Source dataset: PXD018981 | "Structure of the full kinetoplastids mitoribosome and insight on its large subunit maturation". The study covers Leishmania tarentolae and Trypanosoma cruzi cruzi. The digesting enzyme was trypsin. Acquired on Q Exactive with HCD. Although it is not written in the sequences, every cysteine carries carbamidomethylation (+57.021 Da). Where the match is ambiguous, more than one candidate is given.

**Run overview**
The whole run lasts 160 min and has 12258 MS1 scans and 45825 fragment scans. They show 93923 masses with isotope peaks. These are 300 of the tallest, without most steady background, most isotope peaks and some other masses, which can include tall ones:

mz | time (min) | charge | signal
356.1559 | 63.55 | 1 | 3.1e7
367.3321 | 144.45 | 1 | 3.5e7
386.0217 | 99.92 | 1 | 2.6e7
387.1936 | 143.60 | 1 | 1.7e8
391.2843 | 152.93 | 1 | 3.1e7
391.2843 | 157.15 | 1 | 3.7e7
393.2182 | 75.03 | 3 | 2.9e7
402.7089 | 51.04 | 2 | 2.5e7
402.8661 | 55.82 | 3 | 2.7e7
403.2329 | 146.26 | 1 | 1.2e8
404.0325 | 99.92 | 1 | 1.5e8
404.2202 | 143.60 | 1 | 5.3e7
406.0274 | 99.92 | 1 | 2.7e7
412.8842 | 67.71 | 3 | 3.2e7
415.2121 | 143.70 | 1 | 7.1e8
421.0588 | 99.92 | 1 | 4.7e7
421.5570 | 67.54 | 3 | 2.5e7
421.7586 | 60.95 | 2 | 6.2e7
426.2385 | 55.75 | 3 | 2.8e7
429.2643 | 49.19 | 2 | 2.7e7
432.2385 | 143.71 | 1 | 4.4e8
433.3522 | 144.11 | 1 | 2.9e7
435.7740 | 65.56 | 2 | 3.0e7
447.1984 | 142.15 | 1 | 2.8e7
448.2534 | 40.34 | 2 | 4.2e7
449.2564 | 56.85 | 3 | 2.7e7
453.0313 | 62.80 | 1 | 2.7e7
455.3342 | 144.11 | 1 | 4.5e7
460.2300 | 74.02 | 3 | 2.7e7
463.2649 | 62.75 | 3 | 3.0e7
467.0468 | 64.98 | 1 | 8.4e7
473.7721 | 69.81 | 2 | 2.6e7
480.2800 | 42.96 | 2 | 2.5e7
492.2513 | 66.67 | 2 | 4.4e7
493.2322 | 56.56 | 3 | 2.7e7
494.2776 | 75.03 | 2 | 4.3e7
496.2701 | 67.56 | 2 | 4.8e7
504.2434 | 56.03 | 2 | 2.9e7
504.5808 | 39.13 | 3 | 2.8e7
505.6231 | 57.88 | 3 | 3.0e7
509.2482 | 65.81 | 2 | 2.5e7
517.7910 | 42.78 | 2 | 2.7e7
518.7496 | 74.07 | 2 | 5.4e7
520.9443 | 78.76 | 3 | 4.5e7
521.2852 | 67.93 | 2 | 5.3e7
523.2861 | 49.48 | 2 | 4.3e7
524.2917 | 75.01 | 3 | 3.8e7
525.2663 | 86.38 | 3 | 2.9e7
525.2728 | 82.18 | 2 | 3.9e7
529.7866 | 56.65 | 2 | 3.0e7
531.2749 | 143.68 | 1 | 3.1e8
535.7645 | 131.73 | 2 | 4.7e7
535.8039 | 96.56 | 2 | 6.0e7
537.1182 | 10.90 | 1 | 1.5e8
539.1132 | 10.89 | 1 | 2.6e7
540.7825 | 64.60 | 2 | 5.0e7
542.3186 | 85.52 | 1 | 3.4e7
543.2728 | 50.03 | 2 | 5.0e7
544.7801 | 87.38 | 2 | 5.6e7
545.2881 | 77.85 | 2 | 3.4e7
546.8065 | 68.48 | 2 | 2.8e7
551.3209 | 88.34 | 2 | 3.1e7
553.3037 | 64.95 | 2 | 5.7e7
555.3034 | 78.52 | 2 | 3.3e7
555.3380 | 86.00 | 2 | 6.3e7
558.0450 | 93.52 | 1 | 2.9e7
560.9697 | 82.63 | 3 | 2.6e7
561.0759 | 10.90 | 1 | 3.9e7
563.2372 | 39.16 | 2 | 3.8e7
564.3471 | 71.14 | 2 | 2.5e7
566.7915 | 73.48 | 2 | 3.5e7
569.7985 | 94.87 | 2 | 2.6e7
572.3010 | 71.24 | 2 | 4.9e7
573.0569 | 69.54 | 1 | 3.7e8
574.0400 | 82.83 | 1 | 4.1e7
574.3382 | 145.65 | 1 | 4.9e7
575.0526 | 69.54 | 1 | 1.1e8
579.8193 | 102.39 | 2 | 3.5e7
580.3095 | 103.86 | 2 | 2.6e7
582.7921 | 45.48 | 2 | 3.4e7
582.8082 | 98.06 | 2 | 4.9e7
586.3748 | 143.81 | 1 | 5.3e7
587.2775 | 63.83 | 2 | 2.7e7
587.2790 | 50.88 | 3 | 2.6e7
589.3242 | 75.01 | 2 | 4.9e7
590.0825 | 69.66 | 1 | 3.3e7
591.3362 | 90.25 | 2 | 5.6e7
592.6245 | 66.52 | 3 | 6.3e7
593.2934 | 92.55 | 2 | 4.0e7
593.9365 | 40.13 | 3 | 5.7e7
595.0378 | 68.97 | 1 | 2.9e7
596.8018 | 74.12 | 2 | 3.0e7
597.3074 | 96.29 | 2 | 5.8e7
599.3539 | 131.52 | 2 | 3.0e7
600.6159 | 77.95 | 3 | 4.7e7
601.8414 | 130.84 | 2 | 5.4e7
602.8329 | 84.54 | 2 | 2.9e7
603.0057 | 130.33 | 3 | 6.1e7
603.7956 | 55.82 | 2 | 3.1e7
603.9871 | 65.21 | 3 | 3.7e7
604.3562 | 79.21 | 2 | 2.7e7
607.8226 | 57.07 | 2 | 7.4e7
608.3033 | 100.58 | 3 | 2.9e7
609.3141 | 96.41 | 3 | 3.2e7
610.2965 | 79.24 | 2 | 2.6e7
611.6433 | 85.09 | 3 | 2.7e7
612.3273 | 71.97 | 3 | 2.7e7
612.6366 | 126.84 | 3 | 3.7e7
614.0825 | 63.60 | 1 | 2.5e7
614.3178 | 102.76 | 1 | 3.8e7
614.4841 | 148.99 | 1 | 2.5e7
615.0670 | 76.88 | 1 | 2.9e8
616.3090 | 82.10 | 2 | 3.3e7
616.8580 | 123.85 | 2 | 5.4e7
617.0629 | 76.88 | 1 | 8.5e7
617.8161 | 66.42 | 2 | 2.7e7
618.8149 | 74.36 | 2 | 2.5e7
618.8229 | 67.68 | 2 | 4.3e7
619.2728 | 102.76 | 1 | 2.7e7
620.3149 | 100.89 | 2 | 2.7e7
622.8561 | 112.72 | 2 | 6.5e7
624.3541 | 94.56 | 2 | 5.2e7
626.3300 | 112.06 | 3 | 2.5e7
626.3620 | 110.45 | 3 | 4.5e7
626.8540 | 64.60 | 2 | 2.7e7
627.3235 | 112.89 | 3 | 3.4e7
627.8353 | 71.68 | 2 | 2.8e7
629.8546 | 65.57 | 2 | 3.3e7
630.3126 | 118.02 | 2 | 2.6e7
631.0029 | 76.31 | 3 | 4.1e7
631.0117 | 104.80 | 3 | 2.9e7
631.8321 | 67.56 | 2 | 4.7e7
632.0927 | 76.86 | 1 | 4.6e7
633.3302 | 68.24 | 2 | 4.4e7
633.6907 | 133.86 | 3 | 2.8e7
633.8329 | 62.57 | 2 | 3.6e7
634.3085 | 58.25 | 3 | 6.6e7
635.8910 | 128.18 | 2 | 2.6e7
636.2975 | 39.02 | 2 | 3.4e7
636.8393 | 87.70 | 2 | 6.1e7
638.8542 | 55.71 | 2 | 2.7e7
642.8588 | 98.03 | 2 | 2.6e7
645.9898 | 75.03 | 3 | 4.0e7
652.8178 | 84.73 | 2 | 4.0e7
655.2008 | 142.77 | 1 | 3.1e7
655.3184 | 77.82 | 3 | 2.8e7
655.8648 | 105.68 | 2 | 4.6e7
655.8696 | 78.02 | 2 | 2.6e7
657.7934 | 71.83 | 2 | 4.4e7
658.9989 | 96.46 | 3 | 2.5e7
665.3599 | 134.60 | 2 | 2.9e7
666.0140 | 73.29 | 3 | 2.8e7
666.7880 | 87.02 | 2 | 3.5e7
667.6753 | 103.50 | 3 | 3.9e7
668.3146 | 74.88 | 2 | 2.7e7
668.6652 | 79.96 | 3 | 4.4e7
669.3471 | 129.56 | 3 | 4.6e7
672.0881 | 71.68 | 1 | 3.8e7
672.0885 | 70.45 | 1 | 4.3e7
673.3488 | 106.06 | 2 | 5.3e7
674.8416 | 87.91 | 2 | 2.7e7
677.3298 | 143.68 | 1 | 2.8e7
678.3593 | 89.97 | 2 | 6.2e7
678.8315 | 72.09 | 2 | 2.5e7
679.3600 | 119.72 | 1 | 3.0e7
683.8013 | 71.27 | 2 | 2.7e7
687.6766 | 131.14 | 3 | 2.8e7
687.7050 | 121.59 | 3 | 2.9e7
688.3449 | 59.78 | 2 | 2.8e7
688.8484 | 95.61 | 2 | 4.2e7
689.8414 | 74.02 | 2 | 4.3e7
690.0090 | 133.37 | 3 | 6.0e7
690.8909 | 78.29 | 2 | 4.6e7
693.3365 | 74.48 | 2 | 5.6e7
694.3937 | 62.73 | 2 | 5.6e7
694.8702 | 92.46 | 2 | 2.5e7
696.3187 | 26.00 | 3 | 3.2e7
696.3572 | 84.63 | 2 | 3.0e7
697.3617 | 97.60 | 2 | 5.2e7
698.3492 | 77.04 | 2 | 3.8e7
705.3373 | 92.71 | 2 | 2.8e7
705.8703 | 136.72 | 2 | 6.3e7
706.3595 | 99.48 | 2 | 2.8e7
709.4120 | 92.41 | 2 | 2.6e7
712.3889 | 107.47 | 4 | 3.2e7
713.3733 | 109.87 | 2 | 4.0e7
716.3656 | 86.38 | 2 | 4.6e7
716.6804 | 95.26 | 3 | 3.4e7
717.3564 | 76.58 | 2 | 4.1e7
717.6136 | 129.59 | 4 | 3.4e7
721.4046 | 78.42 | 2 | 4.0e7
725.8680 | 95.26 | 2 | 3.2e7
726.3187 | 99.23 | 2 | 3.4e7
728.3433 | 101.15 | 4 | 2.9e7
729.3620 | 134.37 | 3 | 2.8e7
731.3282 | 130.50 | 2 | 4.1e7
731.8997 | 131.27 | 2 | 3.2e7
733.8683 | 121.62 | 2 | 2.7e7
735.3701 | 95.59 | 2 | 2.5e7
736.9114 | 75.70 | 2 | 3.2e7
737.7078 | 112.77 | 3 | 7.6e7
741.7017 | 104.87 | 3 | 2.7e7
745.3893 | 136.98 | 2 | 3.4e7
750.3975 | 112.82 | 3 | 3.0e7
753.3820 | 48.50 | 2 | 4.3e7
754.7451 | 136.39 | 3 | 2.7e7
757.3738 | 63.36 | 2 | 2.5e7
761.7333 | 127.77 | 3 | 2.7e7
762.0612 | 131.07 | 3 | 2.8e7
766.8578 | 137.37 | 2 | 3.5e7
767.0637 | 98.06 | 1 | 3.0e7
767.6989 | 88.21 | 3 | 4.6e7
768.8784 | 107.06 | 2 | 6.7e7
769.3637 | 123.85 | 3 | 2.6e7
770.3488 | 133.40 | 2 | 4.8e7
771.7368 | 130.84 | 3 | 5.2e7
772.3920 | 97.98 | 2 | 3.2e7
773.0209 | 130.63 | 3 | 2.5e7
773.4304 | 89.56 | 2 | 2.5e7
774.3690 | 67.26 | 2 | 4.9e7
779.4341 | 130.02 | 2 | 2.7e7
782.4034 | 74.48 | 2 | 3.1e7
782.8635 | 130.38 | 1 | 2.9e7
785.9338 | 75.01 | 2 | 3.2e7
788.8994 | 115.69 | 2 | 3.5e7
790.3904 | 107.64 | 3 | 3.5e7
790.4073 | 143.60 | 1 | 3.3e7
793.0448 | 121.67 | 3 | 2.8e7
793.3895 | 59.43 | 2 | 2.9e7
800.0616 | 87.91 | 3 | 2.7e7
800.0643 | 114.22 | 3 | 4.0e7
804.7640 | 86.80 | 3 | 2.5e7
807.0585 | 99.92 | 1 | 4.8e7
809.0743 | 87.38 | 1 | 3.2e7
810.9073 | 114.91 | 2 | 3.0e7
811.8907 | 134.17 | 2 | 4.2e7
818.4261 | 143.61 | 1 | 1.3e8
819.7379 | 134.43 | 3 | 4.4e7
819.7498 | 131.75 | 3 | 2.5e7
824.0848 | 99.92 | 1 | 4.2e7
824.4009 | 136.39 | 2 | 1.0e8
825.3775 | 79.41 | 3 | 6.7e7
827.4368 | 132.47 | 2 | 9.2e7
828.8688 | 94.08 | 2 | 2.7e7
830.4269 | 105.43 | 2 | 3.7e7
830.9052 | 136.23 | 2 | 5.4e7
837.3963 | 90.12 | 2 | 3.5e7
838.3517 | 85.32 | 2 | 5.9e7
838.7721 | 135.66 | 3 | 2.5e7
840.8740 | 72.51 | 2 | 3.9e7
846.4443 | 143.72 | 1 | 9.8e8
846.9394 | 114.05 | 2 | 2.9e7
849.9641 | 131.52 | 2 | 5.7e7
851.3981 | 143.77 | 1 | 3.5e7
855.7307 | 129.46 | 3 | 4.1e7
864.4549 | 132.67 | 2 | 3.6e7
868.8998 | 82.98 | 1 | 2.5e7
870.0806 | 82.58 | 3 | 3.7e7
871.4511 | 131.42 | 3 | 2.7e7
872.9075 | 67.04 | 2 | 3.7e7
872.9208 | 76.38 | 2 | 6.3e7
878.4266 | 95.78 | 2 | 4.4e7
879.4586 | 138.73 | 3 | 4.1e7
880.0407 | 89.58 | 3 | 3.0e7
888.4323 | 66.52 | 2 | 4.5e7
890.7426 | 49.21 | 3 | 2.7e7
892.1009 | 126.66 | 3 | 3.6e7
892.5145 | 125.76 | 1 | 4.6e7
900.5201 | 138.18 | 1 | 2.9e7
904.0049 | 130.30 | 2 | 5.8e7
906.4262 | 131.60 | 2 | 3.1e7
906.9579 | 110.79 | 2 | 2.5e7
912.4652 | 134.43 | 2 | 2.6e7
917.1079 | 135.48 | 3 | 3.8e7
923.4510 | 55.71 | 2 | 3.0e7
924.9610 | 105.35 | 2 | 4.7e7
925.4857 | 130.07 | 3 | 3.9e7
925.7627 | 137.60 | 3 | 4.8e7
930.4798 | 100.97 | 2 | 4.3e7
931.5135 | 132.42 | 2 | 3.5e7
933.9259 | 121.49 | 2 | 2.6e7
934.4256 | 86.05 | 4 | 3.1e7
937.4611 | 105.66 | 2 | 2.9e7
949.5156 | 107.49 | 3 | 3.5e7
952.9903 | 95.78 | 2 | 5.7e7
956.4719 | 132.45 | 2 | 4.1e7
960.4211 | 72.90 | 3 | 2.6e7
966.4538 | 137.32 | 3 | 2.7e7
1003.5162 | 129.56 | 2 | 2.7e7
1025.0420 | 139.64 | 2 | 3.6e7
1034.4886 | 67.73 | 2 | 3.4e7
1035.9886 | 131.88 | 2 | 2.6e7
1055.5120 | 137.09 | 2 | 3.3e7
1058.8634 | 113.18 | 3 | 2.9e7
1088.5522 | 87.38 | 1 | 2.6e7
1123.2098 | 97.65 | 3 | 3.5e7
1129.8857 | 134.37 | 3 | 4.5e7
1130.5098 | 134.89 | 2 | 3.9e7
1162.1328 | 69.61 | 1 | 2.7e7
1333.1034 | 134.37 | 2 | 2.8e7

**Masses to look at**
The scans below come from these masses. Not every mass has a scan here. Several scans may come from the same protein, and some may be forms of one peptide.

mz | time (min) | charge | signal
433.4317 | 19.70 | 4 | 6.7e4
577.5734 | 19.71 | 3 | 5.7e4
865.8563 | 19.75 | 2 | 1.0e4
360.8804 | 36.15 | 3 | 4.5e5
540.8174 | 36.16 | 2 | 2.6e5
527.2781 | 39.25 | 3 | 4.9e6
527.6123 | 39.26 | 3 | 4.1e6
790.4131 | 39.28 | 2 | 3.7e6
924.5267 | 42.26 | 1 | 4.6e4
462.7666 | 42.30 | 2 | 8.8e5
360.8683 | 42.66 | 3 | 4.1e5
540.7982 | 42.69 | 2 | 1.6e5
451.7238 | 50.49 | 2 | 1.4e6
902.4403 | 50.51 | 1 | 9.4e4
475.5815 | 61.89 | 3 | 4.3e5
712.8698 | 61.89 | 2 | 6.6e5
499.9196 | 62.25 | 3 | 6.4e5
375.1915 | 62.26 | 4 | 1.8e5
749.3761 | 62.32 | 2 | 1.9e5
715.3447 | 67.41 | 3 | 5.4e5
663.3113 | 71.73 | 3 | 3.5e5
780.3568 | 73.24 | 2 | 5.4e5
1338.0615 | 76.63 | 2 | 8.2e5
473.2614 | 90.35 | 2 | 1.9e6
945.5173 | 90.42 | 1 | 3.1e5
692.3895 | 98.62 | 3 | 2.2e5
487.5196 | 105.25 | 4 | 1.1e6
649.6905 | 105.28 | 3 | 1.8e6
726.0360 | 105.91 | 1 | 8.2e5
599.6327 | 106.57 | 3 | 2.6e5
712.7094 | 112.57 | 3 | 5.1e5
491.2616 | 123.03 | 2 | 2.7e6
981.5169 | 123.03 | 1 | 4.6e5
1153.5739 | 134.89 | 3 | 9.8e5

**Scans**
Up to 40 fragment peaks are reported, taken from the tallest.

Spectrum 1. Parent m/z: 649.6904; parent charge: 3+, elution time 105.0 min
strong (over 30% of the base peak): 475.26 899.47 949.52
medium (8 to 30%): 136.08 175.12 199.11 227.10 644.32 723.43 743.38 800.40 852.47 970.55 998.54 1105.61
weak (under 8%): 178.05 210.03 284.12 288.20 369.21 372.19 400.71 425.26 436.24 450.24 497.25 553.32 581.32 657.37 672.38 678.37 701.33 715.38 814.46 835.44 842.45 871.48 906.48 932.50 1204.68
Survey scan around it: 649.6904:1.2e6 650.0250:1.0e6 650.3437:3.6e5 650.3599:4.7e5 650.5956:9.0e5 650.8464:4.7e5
Fragment ions:
- 175.12: y1
- 288.20: y2
- 425.26: y3
- 553.32: y4
- 723.43: y6
- 852.47: y7
- 949.52: y8
- 475.26: y8(2+)
- 1105.61: y10
- 1204.68: y11
- 497.25: b5
- 644.32: b6
- 743.38: b7
- 372.19: b7(2+)
- 842.45: b8
- 899.47: b9
- 450.24: b9(2+)
- 998.54: b10
- 835.44: y7-17
- 715.38: a7
- 814.46: a8
- 871.48: a9
- 970.55: a10
- 199.11: internal PE-28
- 227.10: internal PE
- 284.12: internal PGE
Best hit: GRPGEFVVGVPEGLQHLR
Certainty: almost certain
Alternative assignments: nothing close

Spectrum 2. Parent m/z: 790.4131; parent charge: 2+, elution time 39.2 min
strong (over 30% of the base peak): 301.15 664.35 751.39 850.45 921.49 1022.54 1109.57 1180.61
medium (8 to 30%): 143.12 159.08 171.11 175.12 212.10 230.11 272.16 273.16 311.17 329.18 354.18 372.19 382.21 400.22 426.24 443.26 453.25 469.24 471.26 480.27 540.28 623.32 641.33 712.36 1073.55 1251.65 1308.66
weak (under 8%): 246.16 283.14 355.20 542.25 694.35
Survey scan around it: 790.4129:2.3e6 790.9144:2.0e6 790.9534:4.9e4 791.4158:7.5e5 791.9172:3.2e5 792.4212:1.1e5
Fragment ions:
- 175.12: y1
- 246.16: y2
- 480.27: y4
- 664.35: y6
- 751.39: y7
- 850.45: y8
- 921.49: y9
- 1022.54: y10
- 1109.57: y11
- 1180.61: y12
- 1251.65: y13
- 1308.66: y14
- 171.11: b2
- 272.16: b3
- 329.18: b4
- 400.22: b5
- 471.26: b6
- 311.17: b4-18
- 382.21: b5-18
- 453.25: b6-18
- 540.28: b7-18
- 641.33: b8-18
- 712.36: b9-18
- 694.35: b16-18(2+)
- 143.12: a2
- 443.26: a6
- 159.08: internal TG
- 212.10: internal ATG-18
- 230.11: internal ATG
- 301.15: internal ATGA
- 355.20: internal AVSP
Best hit: VATGAASTAVSPSPHAR
Certainty: almost certain
Alternative assignments: nothing close

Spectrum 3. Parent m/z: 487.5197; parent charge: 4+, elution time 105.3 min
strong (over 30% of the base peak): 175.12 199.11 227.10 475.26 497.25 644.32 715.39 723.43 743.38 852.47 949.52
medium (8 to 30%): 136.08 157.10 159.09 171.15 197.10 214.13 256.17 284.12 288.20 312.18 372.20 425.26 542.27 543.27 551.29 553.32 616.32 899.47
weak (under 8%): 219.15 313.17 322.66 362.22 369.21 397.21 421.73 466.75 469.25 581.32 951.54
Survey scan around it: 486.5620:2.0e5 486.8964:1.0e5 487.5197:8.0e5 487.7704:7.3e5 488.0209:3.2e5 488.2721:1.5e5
Same neutral mass as scan 1, at another charge and at about the same time. Recurring here: that scan's y1, y2, y3, y4, y6, y7, y8 and y8(2+).
Fragment ions:
- 175.12: y1
- 288.20: y2
- 425.26: y3
- 553.32: y4
- 723.43: y6
- 362.22: y6(2+)
- 852.47: y7
- 949.52: y8
- 475.26: y8(2+)
- 369.21: y10(3+)
- 214.13: b2
- 497.25: b5
- 644.32: b6
- 322.66: b6(2+)
- 743.38: b7
- 372.20: b7(2+)
- 421.73: b8(2+)
- 899.47: b9
- 466.75: y8-17(2+)
- 197.10: b2-17
- 469.25: a5
- 616.32: a6
- 715.39: a7
- 157.10: internal VG
- 199.11: internal PE-28
- 227.10: internal PE
- 256.17: internal VVG
- 284.12: internal PGE
- 397.21: internal PEGL
Best hit: GRPGEFVVGVPEGLQHLR
Certainty: almost certain
Alternative assignments: nothing close

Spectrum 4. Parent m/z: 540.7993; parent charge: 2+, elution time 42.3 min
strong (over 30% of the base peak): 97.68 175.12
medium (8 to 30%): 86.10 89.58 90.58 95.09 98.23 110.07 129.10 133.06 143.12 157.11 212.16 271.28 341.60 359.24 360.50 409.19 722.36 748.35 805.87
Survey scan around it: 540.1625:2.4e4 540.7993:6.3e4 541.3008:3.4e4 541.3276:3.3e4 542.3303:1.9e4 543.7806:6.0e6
Fragment ions:
- 175.12: y1
- 359.24: y3
- 409.19: b3
- 722.36: b6
- 157.11: y1-18
- 86.10: Imm-L/I
- 110.07: Imm-H
Best hit: RHDALELAR
Certainty: highly likely
Alternative assignments: nothing close

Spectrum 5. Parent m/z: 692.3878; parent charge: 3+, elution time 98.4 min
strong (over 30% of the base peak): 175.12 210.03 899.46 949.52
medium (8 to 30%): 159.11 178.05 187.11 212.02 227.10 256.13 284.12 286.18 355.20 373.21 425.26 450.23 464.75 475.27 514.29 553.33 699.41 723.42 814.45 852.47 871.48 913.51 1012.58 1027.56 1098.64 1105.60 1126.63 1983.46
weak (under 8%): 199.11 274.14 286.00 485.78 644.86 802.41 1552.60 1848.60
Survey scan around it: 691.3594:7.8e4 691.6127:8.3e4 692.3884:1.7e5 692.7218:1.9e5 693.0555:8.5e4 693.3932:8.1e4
Against scan 3, the neutral mass is about 128.09 Da heavier. Recurring here: that scan's y1, y3, y4, y6, y7, y8 and y8(2+). Shifted by that mass, divided by the ion's charge: scan 3's b7 to 871.48 (b8 here), b8(2+) to 485.78 (b9(2+) here), b9 to 1027.56 (b10 here).
Fragment ions:
- 175.12: y1
- 425.26: y3
- 553.33: y4
- 723.42: y6
- 852.47: y7
- 949.52: y8
- 475.27: y8(2+)
- 1105.60: y10
- 871.48: b8
- 485.78: b9(2+)
- 1027.56: b10
- 514.29: b10(2+)
- 1126.63: b11
- 1098.64: a11
- 199.11: internal PE-28
- 227.10: internal PE
- 284.12: internal PGE
Best hit: KGRPGEFVVGVPEGLQHLR
Certainty: almost certain
Alternative assignments: nothing close

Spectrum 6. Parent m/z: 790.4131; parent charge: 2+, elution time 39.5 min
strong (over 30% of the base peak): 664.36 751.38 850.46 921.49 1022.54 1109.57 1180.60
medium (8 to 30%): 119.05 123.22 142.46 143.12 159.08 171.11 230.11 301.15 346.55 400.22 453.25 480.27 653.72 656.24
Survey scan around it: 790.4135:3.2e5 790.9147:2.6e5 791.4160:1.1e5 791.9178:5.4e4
Same precursor as scan 2 and at about the same time. Shared peaks include scan 2's y4, y6, y7, y8, y9, y10, y11 and y12.
Fragment ions:
- 480.27: y4
- 664.36: y6
- 751.38: y7
- 850.46: y8
- 921.49: y9
- 1022.54: y10
- 1109.57: y11
- 1180.60: y12
- 171.11: b2
- 400.22: b5
- 453.25: b6-18
- 143.12: a2
- 159.08: internal TG
- 230.11: internal ATG
- 301.15: internal ATGA
Best hit: VATGAASTAVSPSPHAR
Certainty: almost certain
Alternative assignments: nothing close

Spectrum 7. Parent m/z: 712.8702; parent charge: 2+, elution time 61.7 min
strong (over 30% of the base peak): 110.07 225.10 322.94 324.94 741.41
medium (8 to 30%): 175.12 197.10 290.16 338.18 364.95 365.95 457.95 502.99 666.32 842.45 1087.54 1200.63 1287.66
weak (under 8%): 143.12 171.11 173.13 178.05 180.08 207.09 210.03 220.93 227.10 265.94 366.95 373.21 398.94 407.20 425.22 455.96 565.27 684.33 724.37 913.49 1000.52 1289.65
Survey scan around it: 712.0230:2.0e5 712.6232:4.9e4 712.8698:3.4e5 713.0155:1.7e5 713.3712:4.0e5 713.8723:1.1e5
Fragment ions:
- 175.12: y1
- 741.41: y6
- 842.45: y7
- 913.49: y8
- 1000.52: y9
- 1087.54: y10
- 1200.63: y11
- 1287.66: y12
- 225.10: b2
- 338.18: b3
- 425.22: b4
- 684.33: b7
- 724.37: y6-17
- 207.09: b2-18
- 407.20: b4-18
- 565.27: b6-18
- 666.32: b7-18
- 197.10: a2
- 110.07: Imm-H
Best hit: HSLSSATPPPFQR
Certainty: almost certain
Alternative assignments: nothing close

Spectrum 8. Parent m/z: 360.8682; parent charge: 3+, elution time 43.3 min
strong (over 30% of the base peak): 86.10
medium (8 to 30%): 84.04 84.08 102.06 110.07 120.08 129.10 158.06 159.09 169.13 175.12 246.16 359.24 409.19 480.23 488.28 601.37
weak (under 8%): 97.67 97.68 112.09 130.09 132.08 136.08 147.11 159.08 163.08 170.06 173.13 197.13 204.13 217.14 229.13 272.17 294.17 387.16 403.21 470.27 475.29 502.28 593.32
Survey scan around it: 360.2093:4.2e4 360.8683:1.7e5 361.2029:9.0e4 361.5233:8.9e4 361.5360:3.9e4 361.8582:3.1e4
The same neutral mass as scan 4, in a different charge state. Shared peaks include scan 4's b3, y1 and y3.
Fragment ions:
- 175.12: y1
- 246.16: y2
- 359.24: y3
- 488.28: y4
- 601.37: y5
- 294.17: b2
- 409.19: b3
- 480.23: b4
- 593.32: b5
- 229.13: y2-17
- 470.27: y4-18
- 84.04: Imm-E-18
- 86.10: Imm-L/I
- 102.06: Imm-E
- 110.07: Imm-H
- 112.09: Imm-R-17
Best hit: RHDALELAR
Certainty: almost certain
Alternative assignments: nothing close

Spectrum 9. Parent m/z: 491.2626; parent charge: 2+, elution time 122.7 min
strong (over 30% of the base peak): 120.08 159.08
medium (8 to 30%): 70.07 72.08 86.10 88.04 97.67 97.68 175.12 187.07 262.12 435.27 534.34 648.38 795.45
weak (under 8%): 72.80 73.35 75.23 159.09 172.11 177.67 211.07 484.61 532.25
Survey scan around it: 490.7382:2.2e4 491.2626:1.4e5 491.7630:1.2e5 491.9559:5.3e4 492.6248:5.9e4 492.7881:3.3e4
Fragment ions:
- 175.12: y1
- 435.27: y3
- 534.34: y4
- 648.38: y5
- 795.45: y6
- 187.07: b2
- 88.04: a1
- 159.08: a2
- 262.12: internal FN
- 72.08: Imm-V
- 86.10: Imm-L/I
- 120.08: Imm-F
Best hit: DAFNVFLR
Certainty: almost certain
Alternative assignments: nothing close

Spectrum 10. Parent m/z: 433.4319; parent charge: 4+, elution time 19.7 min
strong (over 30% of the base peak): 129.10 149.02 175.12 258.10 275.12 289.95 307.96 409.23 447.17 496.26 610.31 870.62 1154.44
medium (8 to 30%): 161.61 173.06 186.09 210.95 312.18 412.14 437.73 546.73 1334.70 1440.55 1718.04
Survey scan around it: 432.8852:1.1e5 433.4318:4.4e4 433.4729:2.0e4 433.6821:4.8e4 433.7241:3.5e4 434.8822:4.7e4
Fragment ions:
- 175.12: y1
- 312.18: y2
- 409.23: y3
- 496.26: y4
- 610.31: y5
- 275.12: b2
- 447.17: b4
Best hit: HHGDMDGDANANSPHR
Certainty: highly likely
Alternative assignments: nothing close

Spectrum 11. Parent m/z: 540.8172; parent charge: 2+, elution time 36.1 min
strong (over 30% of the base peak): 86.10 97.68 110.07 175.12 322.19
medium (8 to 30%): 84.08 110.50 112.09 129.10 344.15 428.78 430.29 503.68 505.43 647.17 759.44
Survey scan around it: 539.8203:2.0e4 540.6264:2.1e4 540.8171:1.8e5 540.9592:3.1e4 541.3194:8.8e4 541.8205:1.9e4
Fragment ions:
- 175.12: y1
- 430.29: y3
- 759.44: y6
- 322.19: b3
- 86.10: Imm-L/I
- 110.07: Imm-H
- 112.09: Imm-R-17
Best hit: IAHLTDVRR
Certainty: highly likely
Alternative assignments: nothing close

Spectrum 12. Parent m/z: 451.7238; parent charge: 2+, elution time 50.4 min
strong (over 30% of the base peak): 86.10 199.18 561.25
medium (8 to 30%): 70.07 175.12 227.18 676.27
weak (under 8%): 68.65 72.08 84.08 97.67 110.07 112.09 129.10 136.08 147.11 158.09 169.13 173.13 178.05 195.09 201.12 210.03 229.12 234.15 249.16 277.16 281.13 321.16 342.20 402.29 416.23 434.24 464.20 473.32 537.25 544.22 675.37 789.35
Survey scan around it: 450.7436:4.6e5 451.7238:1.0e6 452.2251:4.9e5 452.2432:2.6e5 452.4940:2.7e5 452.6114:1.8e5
Fragment ions:
- 175.12: y1
- 464.20: y3
- 561.25: y4
- 281.13: y4(2+)
- 676.27: y5
- 789.35: y6
- 227.18: b2
- 342.20: b3
- 158.09: y1-17
- 544.22: y4-17
- 199.18: a2
- 201.12: internal LD-28
- 229.12: internal LD
- 70.07: Imm-P
- 86.10: Imm-L/I
- 112.09: Imm-R-17
Best hit: LLDPCER
Certainty: almost certain
Alternative assignments: nothing close

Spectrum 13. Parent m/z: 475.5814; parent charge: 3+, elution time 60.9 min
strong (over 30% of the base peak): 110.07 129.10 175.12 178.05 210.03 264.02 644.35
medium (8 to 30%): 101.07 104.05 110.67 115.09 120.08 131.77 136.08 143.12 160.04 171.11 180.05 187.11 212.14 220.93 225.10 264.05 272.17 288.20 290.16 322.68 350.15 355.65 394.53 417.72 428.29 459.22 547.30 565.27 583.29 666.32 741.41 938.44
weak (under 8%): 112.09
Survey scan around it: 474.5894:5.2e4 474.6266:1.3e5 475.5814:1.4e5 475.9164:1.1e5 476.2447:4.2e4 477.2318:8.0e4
The same neutral mass as scan 7, in a different charge state. The peaks in common include that scan's b2, y1 and y6.
Fragment ions:
- 175.12: y1
- 547.30: y4
- 644.35: y5
- 322.68: y5(2+)
- 741.41: y6
- 225.10: b2
- 583.29: b6
- 565.27: b6-18
- 666.32: b7-18
- 101.07: Imm-Q
- 110.07: Imm-H
- 112.09: Imm-R-17
- 120.08: Imm-F
Best hit: HSLSSATPPPFQR
Certainty: almost certain
Alternative assignments: nothing close

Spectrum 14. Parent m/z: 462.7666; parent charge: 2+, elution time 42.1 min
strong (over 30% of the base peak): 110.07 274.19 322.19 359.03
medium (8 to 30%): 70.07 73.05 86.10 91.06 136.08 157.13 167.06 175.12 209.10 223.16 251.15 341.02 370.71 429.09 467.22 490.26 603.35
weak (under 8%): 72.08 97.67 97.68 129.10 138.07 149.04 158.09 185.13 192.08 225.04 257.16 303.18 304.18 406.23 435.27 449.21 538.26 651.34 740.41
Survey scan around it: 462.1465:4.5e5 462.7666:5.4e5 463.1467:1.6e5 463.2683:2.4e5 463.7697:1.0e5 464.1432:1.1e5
Against scan 11, the neutral mass is about 156.10 Da lighter. Recurring here: that scan's b3 and y1. Shifted by that mass: that scan's y3 to 274.19 (y2 here), y6 to 603.35 (y5 here).
Fragment ions:
- 175.12: y1
- 274.19: y2
- 490.26: y4
- 603.35: y5
- 740.41: y6
- 370.71: y6(2+)
- 406.23: y7(2+)
- 185.13: b2
- 322.19: b3
- 435.27: b4
- 651.34: b6
- 158.09: y1-17
- 257.16: y2-17
- 304.18: b3-18
- 157.13: a2
- 209.10: internal AH
- 223.16: internal HL-28
- 251.15: internal HL
- 467.22: internal HLTD
- 72.08: Imm-V
- 86.10: Imm-L/I
- 110.07: Imm-H
Best hit: IAHLTDVR
Certainty: almost certain
Alternative assignments: nothing close

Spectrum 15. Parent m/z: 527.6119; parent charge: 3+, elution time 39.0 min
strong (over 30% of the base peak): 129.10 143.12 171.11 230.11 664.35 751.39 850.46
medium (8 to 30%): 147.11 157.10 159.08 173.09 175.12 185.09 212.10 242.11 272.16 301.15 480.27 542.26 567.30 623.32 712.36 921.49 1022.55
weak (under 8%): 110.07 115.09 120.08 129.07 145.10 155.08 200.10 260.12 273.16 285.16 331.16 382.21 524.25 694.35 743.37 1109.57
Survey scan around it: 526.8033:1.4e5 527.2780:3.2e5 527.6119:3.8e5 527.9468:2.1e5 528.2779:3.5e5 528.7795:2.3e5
Fragment ions:
- 175.12: y1
- 480.27: y4
- 567.30: y5
- 664.35: y6
- 751.39: y7
- 850.46: y8
- 921.49: y9
- 1022.55: y10
- 1109.57: y11
- 171.11: b2
- 272.16: b3
- 382.21: b5-18
- 712.36: b9-18
- 694.35: b16-18(2+)
- 143.12: a2
- 129.07: internal GA
- 145.10: internal AT-28
- 155.08: internal AT-18
- 157.10: internal SP-28
- 159.08: internal TG
- 173.09: internal AT
- 185.09: internal SP
- 200.10: internal GAA
- 212.10: internal ATG-18
- 230.11: internal ATG
- 242.11: internal AST-18
- 260.12: internal AST
- 301.15: internal ATGA
- 331.16: internal AAST
- 110.07: Imm-H
Best hit: VATGAASTAVSPSPHAR as its M+1 isotope
Certainty: almost certain
Alternative assignments: nothing close

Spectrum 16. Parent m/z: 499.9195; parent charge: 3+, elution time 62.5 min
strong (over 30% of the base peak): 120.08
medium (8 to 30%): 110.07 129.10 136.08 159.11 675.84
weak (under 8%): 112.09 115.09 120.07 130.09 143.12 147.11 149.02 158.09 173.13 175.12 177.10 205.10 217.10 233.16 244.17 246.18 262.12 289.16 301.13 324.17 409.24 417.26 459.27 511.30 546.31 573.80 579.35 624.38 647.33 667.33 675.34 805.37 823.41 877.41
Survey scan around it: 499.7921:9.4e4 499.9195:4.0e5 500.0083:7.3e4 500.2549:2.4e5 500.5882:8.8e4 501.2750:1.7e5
Fragment ions:
- 175.12: y1
- 289.16: y2
- 417.26: y3
- 546.31: y4
- 675.34: y5
- 877.41: y7
- 573.80: y9(2+)
- 647.33: y10(2+)
- 675.84: y11(2+)
- 205.10: b2
- 823.41: b7
- 158.09: y1-17
- 667.33: y11-17(2+)
- 177.10: a2
- 324.17: a3
- 112.09: Imm-R-17
- 120.08: Imm-F
Best hit: FGFLRSDEEKNR
Certainty: almost certain
Alternative assignments: nothing close

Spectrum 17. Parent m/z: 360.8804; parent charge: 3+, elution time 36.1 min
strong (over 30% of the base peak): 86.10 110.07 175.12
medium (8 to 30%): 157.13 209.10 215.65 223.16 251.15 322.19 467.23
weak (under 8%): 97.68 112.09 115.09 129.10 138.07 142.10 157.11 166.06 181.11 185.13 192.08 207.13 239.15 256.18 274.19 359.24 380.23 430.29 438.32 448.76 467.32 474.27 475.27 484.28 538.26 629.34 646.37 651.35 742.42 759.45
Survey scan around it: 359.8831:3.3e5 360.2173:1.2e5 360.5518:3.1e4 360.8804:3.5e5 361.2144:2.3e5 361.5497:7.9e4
Same neutral mass as scan 11, in a different charge state and at about the same time. Recurring here: that scan's b3, y1, y3 and y6.
Fragment ions:
- 175.12: y1
- 430.29: y3
- 215.65: y3(2+)
- 646.37: y5
- 759.45: y6
- 380.23: y6(2+)
- 448.76: y7(2+)
- 484.28: y8(2+)
- 185.13: b2
- 322.19: b3
- 651.35: b6
- 157.11: y1-18
- 207.13: y3-17(2+)
- 629.34: y5-17
- 742.42: y6-17
- 475.27: y8-18(2+)
- 157.13: a2
- 181.11: internal AH-28
- 209.10: internal AH
- 223.16: internal HL-28
- 251.15: internal HL
- 256.18: internal VR
- 467.23: internal HLTD
- 86.10: Imm-L/I
- 110.07: Imm-H
- 112.09: Imm-R-17
Best hit: IAHLTDVRR
Certainty: almost certain
Alternative assignments: nothing close

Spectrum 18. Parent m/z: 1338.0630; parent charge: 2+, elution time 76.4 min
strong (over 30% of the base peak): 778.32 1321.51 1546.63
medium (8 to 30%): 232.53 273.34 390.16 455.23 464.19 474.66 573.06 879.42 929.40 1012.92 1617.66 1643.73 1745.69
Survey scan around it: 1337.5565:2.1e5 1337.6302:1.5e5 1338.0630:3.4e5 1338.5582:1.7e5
Fragment ions:
- 464.19: y3
- 778.32: y7
- 1321.51: y12
- 1546.63: y14
- 1617.66: y15
- 1745.69: y16
- 929.40: b11
- 455.23: internal PGSNV
Best hit: SGSAGDPGSNVQAPQPMEGEGAADECR as its M+1 isotope
Certainty: about even
Alternative assignments: nothing close

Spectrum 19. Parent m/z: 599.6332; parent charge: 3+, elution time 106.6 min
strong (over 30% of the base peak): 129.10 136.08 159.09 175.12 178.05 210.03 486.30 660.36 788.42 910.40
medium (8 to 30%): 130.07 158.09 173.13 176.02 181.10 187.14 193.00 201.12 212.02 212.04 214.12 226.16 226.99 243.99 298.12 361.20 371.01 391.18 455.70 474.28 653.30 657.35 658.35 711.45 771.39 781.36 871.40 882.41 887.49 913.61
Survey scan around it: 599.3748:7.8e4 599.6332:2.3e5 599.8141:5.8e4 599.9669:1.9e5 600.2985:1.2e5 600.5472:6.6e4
Fragment ions:
- 175.12: y1
- 361.20: y2
- 474.28: y3
- 660.36: y4
- 788.42: y5
- 887.49: y6
- 653.30: b5
- 781.36: b6
- 391.18: b6(2+)
- 910.40: b7
- 455.70: b7(2+)
- 158.09: y1-17
- 771.39: y5-17
- 882.41: a7
- 159.09: Imm-W
Best hit: HRETEQEVQWLWR
Certainty: almost certain
Alternative assignments: nothing close

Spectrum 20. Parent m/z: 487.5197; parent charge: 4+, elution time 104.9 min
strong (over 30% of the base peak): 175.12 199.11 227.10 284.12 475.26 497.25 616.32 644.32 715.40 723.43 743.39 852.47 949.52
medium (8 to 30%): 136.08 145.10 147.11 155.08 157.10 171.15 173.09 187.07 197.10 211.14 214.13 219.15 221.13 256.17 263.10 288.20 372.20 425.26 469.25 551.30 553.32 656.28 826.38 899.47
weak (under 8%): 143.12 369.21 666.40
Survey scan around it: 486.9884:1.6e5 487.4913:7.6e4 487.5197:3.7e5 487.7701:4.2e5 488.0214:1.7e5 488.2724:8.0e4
The same precursor as scan 3 and at about the same time. Shared peaks include that scan's y2, y3, y4, y6, y7, y8, y8(2+) and y10(3+).
Fragment ions:
- 175.12: y1
- 288.20: y2
- 425.26: y3
- 553.32: y4
- 666.40: y5
- 723.43: y6
- 852.47: y7
- 949.52: y8
- 475.26: y8(2+)
- 369.21: y10(3+)
- 214.13: b2
- 497.25: b5
- 644.32: b6
- 743.39: b7
- 372.20: b7(2+)
- 899.47: b9
- 197.10: b2-17
- 469.25: a5
- 616.32: a6
- 155.08: internal PG
- 157.10: internal VG
- 187.07: internal GE
- 199.11: internal PE-28
- 227.10: internal PE
- 256.17: internal VVG
- 284.12: internal PGE
Best hit: GRPGEFVVGVPEGLQHLR
Certainty: almost certain
Alternative assignments: nothing close

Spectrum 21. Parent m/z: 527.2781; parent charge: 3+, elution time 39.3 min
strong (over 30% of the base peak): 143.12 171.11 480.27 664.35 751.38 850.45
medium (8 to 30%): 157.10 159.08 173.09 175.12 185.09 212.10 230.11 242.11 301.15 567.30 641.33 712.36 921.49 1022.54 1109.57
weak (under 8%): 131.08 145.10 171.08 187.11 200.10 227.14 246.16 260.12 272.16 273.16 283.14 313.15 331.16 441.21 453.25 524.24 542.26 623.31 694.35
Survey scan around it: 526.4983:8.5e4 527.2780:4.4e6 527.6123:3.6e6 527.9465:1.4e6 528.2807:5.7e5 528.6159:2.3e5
The same neutral mass as scan 2, in a different charge state and at about the same time. The peaks in common include scan 2's y2, y4, y6, y7, y8, y9, y10 and y11.
Fragment ions:
- 175.12: y1
- 246.16: y2
- 480.27: y4
- 567.30: y5
- 664.35: y6
- 751.38: y7
- 850.45: y8
- 921.49: y9
- 1022.54: y10
- 1109.57: y11
- 171.11: b2
- 272.16: b3
- 453.25: b6-18
- 641.33: b8-18
- 712.36: b9-18
- 694.35: b16-18(2+)
- 143.12: a2
- 131.08: internal TG-28
- 145.10: internal AT-28
- 157.10: internal SP-28
- 159.08: internal TG
- 173.09: internal AT
- 185.09: internal SP
- 187.11: internal VS
- 200.10: internal GAA
- 212.10: internal ATG-18
- 230.11: internal ATG
- 242.11: internal AST-18
- 260.12: internal AST
- 301.15: internal ATGA
- 331.16: internal AAST
Best hit: VATGAASTAVSPSPHAR
Certainty: almost certain
Alternative assignments: nothing close

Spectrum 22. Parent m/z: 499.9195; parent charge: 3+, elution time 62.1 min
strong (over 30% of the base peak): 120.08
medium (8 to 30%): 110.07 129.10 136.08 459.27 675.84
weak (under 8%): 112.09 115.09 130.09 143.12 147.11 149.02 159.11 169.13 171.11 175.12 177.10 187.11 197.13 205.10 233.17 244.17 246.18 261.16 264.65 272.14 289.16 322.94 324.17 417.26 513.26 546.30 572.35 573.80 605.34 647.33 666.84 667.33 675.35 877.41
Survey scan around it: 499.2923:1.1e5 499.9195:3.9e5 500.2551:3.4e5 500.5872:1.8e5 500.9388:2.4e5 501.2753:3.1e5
Same precursor as scan 16 and at about the same time. Recurring here: that scan's y2, y3, y4, y5, y7, y9(2+), y10(2+) and y11(2+).
Fragment ions:
- 175.12: y1
- 289.16: y2
- 417.26: y3
- 546.30: y4
- 675.35: y5
- 877.41: y7
- 573.80: y9(2+)
- 647.33: y10(2+)
- 675.84: y11(2+)
- 205.10: b2
- 272.14: y2-17
- 264.65: y4-18(2+)
- 666.84: y11-18(2+)
- 667.33: y11-17(2+)
- 177.10: a2
- 324.17: a3
- 233.17: internal FL-28
- 261.16: internal FL
- 112.09: Imm-R-17
- 120.08: Imm-F
Best hit: FGFLRSDEEKNR
Certainty: almost certain
Alternative assignments: nothing close

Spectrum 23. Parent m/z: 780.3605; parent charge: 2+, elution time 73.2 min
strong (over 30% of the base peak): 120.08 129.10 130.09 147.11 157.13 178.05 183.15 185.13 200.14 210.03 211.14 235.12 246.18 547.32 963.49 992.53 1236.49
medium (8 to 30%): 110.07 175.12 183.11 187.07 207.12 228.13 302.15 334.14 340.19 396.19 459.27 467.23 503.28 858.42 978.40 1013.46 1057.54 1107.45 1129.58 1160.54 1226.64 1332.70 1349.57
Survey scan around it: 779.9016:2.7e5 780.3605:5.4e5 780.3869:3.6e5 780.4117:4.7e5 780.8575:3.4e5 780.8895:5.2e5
Fragment ions:
- 175.12: y1
- 978.40: y8
- 1107.45: y9
- 1236.49: y10
- 1349.57: y11
- 211.14: b2
- 183.15: a2
- 340.19: internal PLE
Best hit: IPLEEEEEEEASR
Certainty: highly likely
Alternative assignments: nothing close
Apparently also in the isolation window: GEFPHGMKEPGFVK (2+), giving y1 147.11, b2 187.07, y2 246.18, b3 334.14, y5 547.32, y9 992.53, b9 1013.46, y10 1129.58, y11 1226.64

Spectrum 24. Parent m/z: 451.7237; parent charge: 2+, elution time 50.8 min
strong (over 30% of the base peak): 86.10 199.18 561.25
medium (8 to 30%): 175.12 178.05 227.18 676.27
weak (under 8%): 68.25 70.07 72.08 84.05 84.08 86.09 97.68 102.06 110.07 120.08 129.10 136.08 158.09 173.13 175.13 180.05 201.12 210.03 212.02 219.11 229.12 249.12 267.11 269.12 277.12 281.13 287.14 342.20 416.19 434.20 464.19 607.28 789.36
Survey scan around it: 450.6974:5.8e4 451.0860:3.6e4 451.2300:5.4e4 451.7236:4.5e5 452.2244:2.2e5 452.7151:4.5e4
The same precursor as scan 12 and at about the same time. Shared peaks include that scan's b2, b3, y1, y3, y4, y4(2+), y5 and y6.
Fragment ions:
- 175.12: y1
- 464.19: y3
- 561.25: y4
- 281.13: y4(2+)
- 676.27: y5
- 789.36: y6
- 227.18: b2
- 342.20: b3
- 158.09: y1-17
- 287.14: y2-17
- 199.18: a2
- 201.12: internal LD-28
- 229.12: internal LD
- 70.07: Imm-P
- 84.05: Imm-E-18
- 86.10: Imm-L/I
- 102.06: Imm-E
Best hit: LLDPCER
Certainty: almost certain
Alternative assignments: nothing close

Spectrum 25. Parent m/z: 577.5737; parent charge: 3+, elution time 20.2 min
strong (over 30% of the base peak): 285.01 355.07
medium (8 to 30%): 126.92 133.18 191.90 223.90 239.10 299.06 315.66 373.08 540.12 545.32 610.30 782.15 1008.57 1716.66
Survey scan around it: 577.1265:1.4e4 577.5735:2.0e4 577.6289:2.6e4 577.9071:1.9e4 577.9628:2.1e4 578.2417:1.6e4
Fragment ions:
- 610.30: y5
Best hit: HHGDMDGDANANSPHR
Certainty: about even
Alternative assignments: nothing close

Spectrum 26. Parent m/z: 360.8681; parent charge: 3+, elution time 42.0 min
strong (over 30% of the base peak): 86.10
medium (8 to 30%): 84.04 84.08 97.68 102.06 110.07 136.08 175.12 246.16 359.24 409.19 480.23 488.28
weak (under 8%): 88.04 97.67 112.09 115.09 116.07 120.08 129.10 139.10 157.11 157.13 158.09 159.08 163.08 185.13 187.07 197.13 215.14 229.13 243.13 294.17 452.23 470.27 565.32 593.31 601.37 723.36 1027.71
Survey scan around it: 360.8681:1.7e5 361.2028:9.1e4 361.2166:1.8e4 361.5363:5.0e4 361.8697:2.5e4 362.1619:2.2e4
Same precursor as scan 8. Recurring here: scan 8's b3, b4, b5, y1, y2, y3, y4 and y5.
Fragment ions:
- 175.12: y1
- 246.16: y2
- 359.24: y3
- 488.28: y4
- 601.37: y5
- 294.17: b2
- 409.19: b3
- 480.23: b4
- 593.31: b5
- 157.11: y1-18
- 158.09: y1-17
- 229.13: y2-17
- 470.27: y4-18
- 452.23: a4
- 565.32: a5
- 157.13: internal AL-28
- 159.08: internal DA-28
- 185.13: internal AL
- 187.07: internal DA
- 215.14: internal LE-28
- 243.13: internal LE
- 84.04: Imm-E-18
- 86.10: Imm-L/I
- 88.04: Imm-D
- 102.06: Imm-E
- 110.07: Imm-H
- 112.09: Imm-R-17
Best hit: RHDALELAR
Certainty: almost certain
Alternative assignments: nothing close

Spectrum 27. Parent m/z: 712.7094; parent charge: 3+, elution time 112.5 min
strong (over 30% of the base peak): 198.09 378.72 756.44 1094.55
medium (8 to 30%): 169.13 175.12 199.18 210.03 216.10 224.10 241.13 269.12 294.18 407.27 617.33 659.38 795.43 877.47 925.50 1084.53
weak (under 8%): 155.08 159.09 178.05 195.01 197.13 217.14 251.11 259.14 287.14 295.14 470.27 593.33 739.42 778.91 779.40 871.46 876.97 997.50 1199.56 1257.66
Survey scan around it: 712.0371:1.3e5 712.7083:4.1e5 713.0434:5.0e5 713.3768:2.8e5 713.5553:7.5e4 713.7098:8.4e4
Fragment ions:
- 175.12: y1
- 659.38: y6
- 756.44: y7
- 378.72: y7(2+)
- 871.46: y8
- 1257.66: y11
- 778.91: y14(2+)
- 876.97: y16(2+)
- 925.50: y17(2+)
- 216.10: b3
- 287.14: b4
- 259.14: y2-17
- 739.42: y7-17
- 198.09: b3-18
- 269.12: b4-18
- 169.13: internal PV-28
- 197.13: internal PV
- 294.18: internal PPV
- 407.27: internal PPVL
- 593.33: internal PPVLGE
- 159.09: Imm-W
- 779.40: y14(2+) iso1
- 877.47: y16(2+) iso1
Best hit: GASAPPVLGEWSLDPPKASTR
Certainty: highly likely
Alternative assignments: nothing close

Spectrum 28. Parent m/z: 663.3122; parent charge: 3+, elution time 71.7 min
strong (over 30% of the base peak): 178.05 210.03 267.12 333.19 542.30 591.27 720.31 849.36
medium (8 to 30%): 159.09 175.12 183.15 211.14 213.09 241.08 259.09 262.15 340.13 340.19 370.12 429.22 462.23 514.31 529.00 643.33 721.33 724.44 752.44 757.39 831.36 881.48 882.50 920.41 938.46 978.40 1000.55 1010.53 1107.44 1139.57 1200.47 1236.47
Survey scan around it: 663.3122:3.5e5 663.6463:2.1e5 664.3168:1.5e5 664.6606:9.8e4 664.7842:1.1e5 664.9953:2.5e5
Against scan 23, the neutral mass is about 428.21 Da heavier. Recurring here: scan 23's y1, y8 and y9.
Fragment ions:
- 175.12: y1
- 262.15: y2
- 333.19: y3
- 462.23: y4
- 591.27: y5
- 720.31: y6
- 849.36: y7
- 978.40: y8
- 1107.44: y9
- 429.22: b4
- 542.30: b5
- 752.44: b7
- 881.48: b8
- 1010.53: b9
- 1139.57: b10
- 514.31: a5
- 183.15: internal IP-28
- 211.14: internal IP
- 241.08: internal EE-18
- 259.09: internal EE
- 340.19: internal PLE
Best hit: SGQRIPLEEEEEEEASR
Certainty: almost certain
Alternative assignments: nothing close

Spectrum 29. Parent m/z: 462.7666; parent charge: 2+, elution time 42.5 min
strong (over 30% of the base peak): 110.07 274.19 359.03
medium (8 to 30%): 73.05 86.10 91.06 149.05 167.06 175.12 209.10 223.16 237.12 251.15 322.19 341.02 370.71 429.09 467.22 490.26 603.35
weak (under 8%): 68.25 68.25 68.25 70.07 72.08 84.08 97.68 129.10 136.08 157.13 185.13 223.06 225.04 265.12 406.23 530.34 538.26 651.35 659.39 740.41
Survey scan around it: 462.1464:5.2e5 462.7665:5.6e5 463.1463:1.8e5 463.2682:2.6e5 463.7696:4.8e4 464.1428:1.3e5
The same precursor as scan 14 and at about the same time. Recurring here: scan 14's b6, y1, y2, y4, y5, y6, y6(2+) and y7(2+).
Fragment ions:
- 175.12: y1
- 274.19: y2
- 490.26: y4
- 603.35: y5
- 740.41: y6
- 370.71: y6(2+)
- 406.23: y7(2+)
- 185.13: b2
- 322.19: b3
- 651.35: b6
- 237.12: y4-17(2+)
- 157.13: a2
- 209.10: internal AH
- 223.16: internal HL-28
- 251.15: internal HL
- 467.22: internal HLTD
- 72.08: Imm-V
- 86.10: Imm-L/I
- 110.07: Imm-H
Best hit: IAHLTDVR
Certainty: almost certain
Alternative assignments: nothing close

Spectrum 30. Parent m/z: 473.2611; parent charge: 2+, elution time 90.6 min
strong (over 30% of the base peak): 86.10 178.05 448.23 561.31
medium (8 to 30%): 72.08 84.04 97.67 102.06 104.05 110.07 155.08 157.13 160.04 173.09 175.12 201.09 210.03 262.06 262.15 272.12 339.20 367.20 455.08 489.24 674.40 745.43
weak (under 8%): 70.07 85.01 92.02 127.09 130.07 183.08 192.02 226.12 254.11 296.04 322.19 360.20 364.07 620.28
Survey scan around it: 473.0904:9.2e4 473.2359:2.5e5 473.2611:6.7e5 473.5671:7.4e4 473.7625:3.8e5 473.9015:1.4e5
Fragment ions:
- 175.12: y1
- 262.15: y2
- 448.23: y3
- 561.31: y4
- 674.40: y5
- 745.43: y6
- 201.09: b2
- 272.12: b3
- 183.08: b2-18
- 254.11: b3-18
- 367.20: b4-18
- 102.06: a1
- 173.09: a2
- 84.04: Imm-E-18
- 86.10: Imm-L/I
Best hit: EAALLWSR
Certainty: almost certain
Alternative assignments: nothing close
Apparently also in the isolation window: ALHYLEAMENAR (3+), giving b3 322.19, y3 360.20, y4 489.24, y5 620.28

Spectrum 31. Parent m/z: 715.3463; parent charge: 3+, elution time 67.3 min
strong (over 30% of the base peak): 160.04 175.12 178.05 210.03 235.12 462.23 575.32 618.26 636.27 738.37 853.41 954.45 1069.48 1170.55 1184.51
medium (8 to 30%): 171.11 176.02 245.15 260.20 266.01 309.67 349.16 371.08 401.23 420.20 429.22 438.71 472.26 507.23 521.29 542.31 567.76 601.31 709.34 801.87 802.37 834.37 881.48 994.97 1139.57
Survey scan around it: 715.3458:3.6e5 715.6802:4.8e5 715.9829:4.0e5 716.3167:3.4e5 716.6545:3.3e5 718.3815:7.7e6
Compared with scan 28, this peptide measures about 156.10 Da heavier. Recurring here: that scan's b4, b5, b8, b10 and y1.
Fragment ions:
- 175.12: y1
- 245.15: y4(2+)
- 309.67: y5(2+)
- 438.71: y7(2+)
- 567.76: y9(2+)
- 801.87: y13(2+)
- 429.22: b4
- 542.31: b5
- 881.48: b8
- 1139.57: b10
- 401.23: y3-17
- 472.26: y4-17
- 601.31: y5-17
- 709.34: prec-18(3+)
- 802.37: y13(2+) iso1
Best hit: SGQRIPLEEEEEEEASRR
Certainty: almost certain
Alternative assignments: nothing close

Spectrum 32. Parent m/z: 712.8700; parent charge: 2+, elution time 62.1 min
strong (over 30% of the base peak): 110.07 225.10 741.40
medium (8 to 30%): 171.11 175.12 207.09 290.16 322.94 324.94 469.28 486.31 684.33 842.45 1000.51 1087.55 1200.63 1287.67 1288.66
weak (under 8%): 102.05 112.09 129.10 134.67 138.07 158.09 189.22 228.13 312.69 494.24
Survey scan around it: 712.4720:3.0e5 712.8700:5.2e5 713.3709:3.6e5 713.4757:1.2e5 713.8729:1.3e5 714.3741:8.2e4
Same precursor as scan 7 and at about the same time. Shared peaks include scan 7's b2, b7, y1, y6, y7, y10, y11 and y12.
Fragment ions:
- 175.12: y1
- 741.40: y6
- 842.45: y7
- 1087.55: y10
- 1200.63: y11
- 1287.67: y12
- 225.10: b2
- 684.33: b7
- 158.09: y1-17
- 207.09: b2-18
- 494.24: b5-18
- 110.07: Imm-H
- 112.09: Imm-R-17
Best hit: HSLSSATPPPFQR
Certainty: almost certain
Alternative assignments: nothing close

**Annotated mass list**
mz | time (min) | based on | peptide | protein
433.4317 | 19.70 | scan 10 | HHGDMDGDANANSPHR | Uncharacterized protein (A0A640K837)
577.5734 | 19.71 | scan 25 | HHGDMDGDANANSPHR (uncertain) | Uncharacterized protein (A0A640K837), if the peptide is right
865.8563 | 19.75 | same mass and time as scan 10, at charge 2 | HHGDMDGDANANSPHR | Uncharacterized protein (A0A640K837)
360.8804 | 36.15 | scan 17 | IAHLTDVRR | SET domain-containing protein (A0A640K9U0)
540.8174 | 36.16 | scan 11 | IAHLTDVRR | SET domain-containing protein (A0A640K9U0)
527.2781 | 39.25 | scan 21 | VATGAASTAVSPSPHAR | Uncharacterized protein (A0A640K837)
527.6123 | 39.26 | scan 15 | VATGAASTAVSPSPHAR as its M+1 isotope | Uncharacterized protein (A0A640K837)
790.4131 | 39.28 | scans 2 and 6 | VATGAASTAVSPSPHAR | Uncharacterized protein (A0A640K837)
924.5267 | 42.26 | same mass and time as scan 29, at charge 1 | IAHLTDVR | SET domain-containing protein (A0A640K9U0)
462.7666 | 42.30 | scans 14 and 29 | IAHLTDVR | SET domain-containing protein (A0A640K9U0)
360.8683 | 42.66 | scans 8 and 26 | RHDALELAR | Uncharacterized protein (A0A640K837)
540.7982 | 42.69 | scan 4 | RHDALELAR | Uncharacterized protein (A0A640K837)
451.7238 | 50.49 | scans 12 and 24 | LLDPCER | Uncharacterized protein (A0A640K837)
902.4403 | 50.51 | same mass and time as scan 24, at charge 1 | LLDPCER | Uncharacterized protein (A0A640K837)
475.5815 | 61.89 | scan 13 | HSLSSATPPPFQR | Uncharacterized protein (A0A640K837)
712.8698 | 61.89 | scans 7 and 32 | HSLSSATPPPFQR | Uncharacterized protein (A0A640K837)
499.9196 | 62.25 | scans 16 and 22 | FGFLRSDEEKNR | SET domain-containing protein (A0A640K9U0)
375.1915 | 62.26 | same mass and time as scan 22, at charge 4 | FGFLRSDEEKNR | SET domain-containing protein (A0A640K9U0)
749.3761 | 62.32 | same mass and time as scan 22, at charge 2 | FGFLRSDEEKNR | SET domain-containing protein (A0A640K9U0)
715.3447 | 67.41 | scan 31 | SGQRIPLEEEEEEEASRR | Uncharacterized protein (A0A640K837)
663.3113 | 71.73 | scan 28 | SGQRIPLEEEEEEEASR | Uncharacterized protein (A0A640K837)
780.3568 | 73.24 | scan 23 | IPLEEEEEEEASR | Uncharacterized protein (A0A640K837)
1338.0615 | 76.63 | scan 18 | SGSAGDPGSNVQAPQPMEGEGAADECR as its M+1 isotope (uncertain) | Uncharacterized protein (A0A640K837), if the peptide is right
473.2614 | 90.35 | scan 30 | EAALLWSR | SET domain-containing protein (A0A640K9U0)
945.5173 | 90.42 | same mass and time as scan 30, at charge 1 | EAALLWSR | SET domain-containing protein (A0A640K9U0)
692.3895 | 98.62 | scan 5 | KGRPGEFVVGVPEGLQHLR | SET domain-containing protein (A0A640K9U0)
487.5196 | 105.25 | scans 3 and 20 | GRPGEFVVGVPEGLQHLR | SET domain-containing protein (A0A640K9U0)
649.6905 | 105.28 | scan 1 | GRPGEFVVGVPEGLQHLR | SET domain-containing protein (A0A640K9U0)
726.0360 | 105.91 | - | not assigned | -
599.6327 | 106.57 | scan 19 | HRETEQEVQWLWR | SET domain-containing protein (A0A640K9U0)
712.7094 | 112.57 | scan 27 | GASAPPVLGEWSLDPPKASTR | Uncharacterized protein (A0A640K837)
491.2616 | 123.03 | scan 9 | DAFNVFLR | Uncharacterized protein (A0A640K837)
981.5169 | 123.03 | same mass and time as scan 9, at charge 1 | DAFNVFLR | Uncharacterized protein (A0A640K837)
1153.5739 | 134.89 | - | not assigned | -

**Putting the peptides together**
- Scans 1, 3, 5, 11, 14, 16, 17, 19, 20, 22, 29 and 30: 7 peptides of SET domain-containing protein (LtaPh_0914400, A0A640K9U0). These scans cover residues 487-519 and 525-552 of its 574 residues.
- Scans 2, 4, 6, 7, 8, 9, 10, 12, 13, 15, 21, 23, 24, 26, 27, 28, 31 and 32: 10 peptides of Uncharacterized protein (LtaPh_0202800, A0A640K837). These scans cover residues 85-109, 183-195, 211-249, 269-284, 287-293 and 302-310 of its 1077 residues. Scans 18 and 25 may belong here too.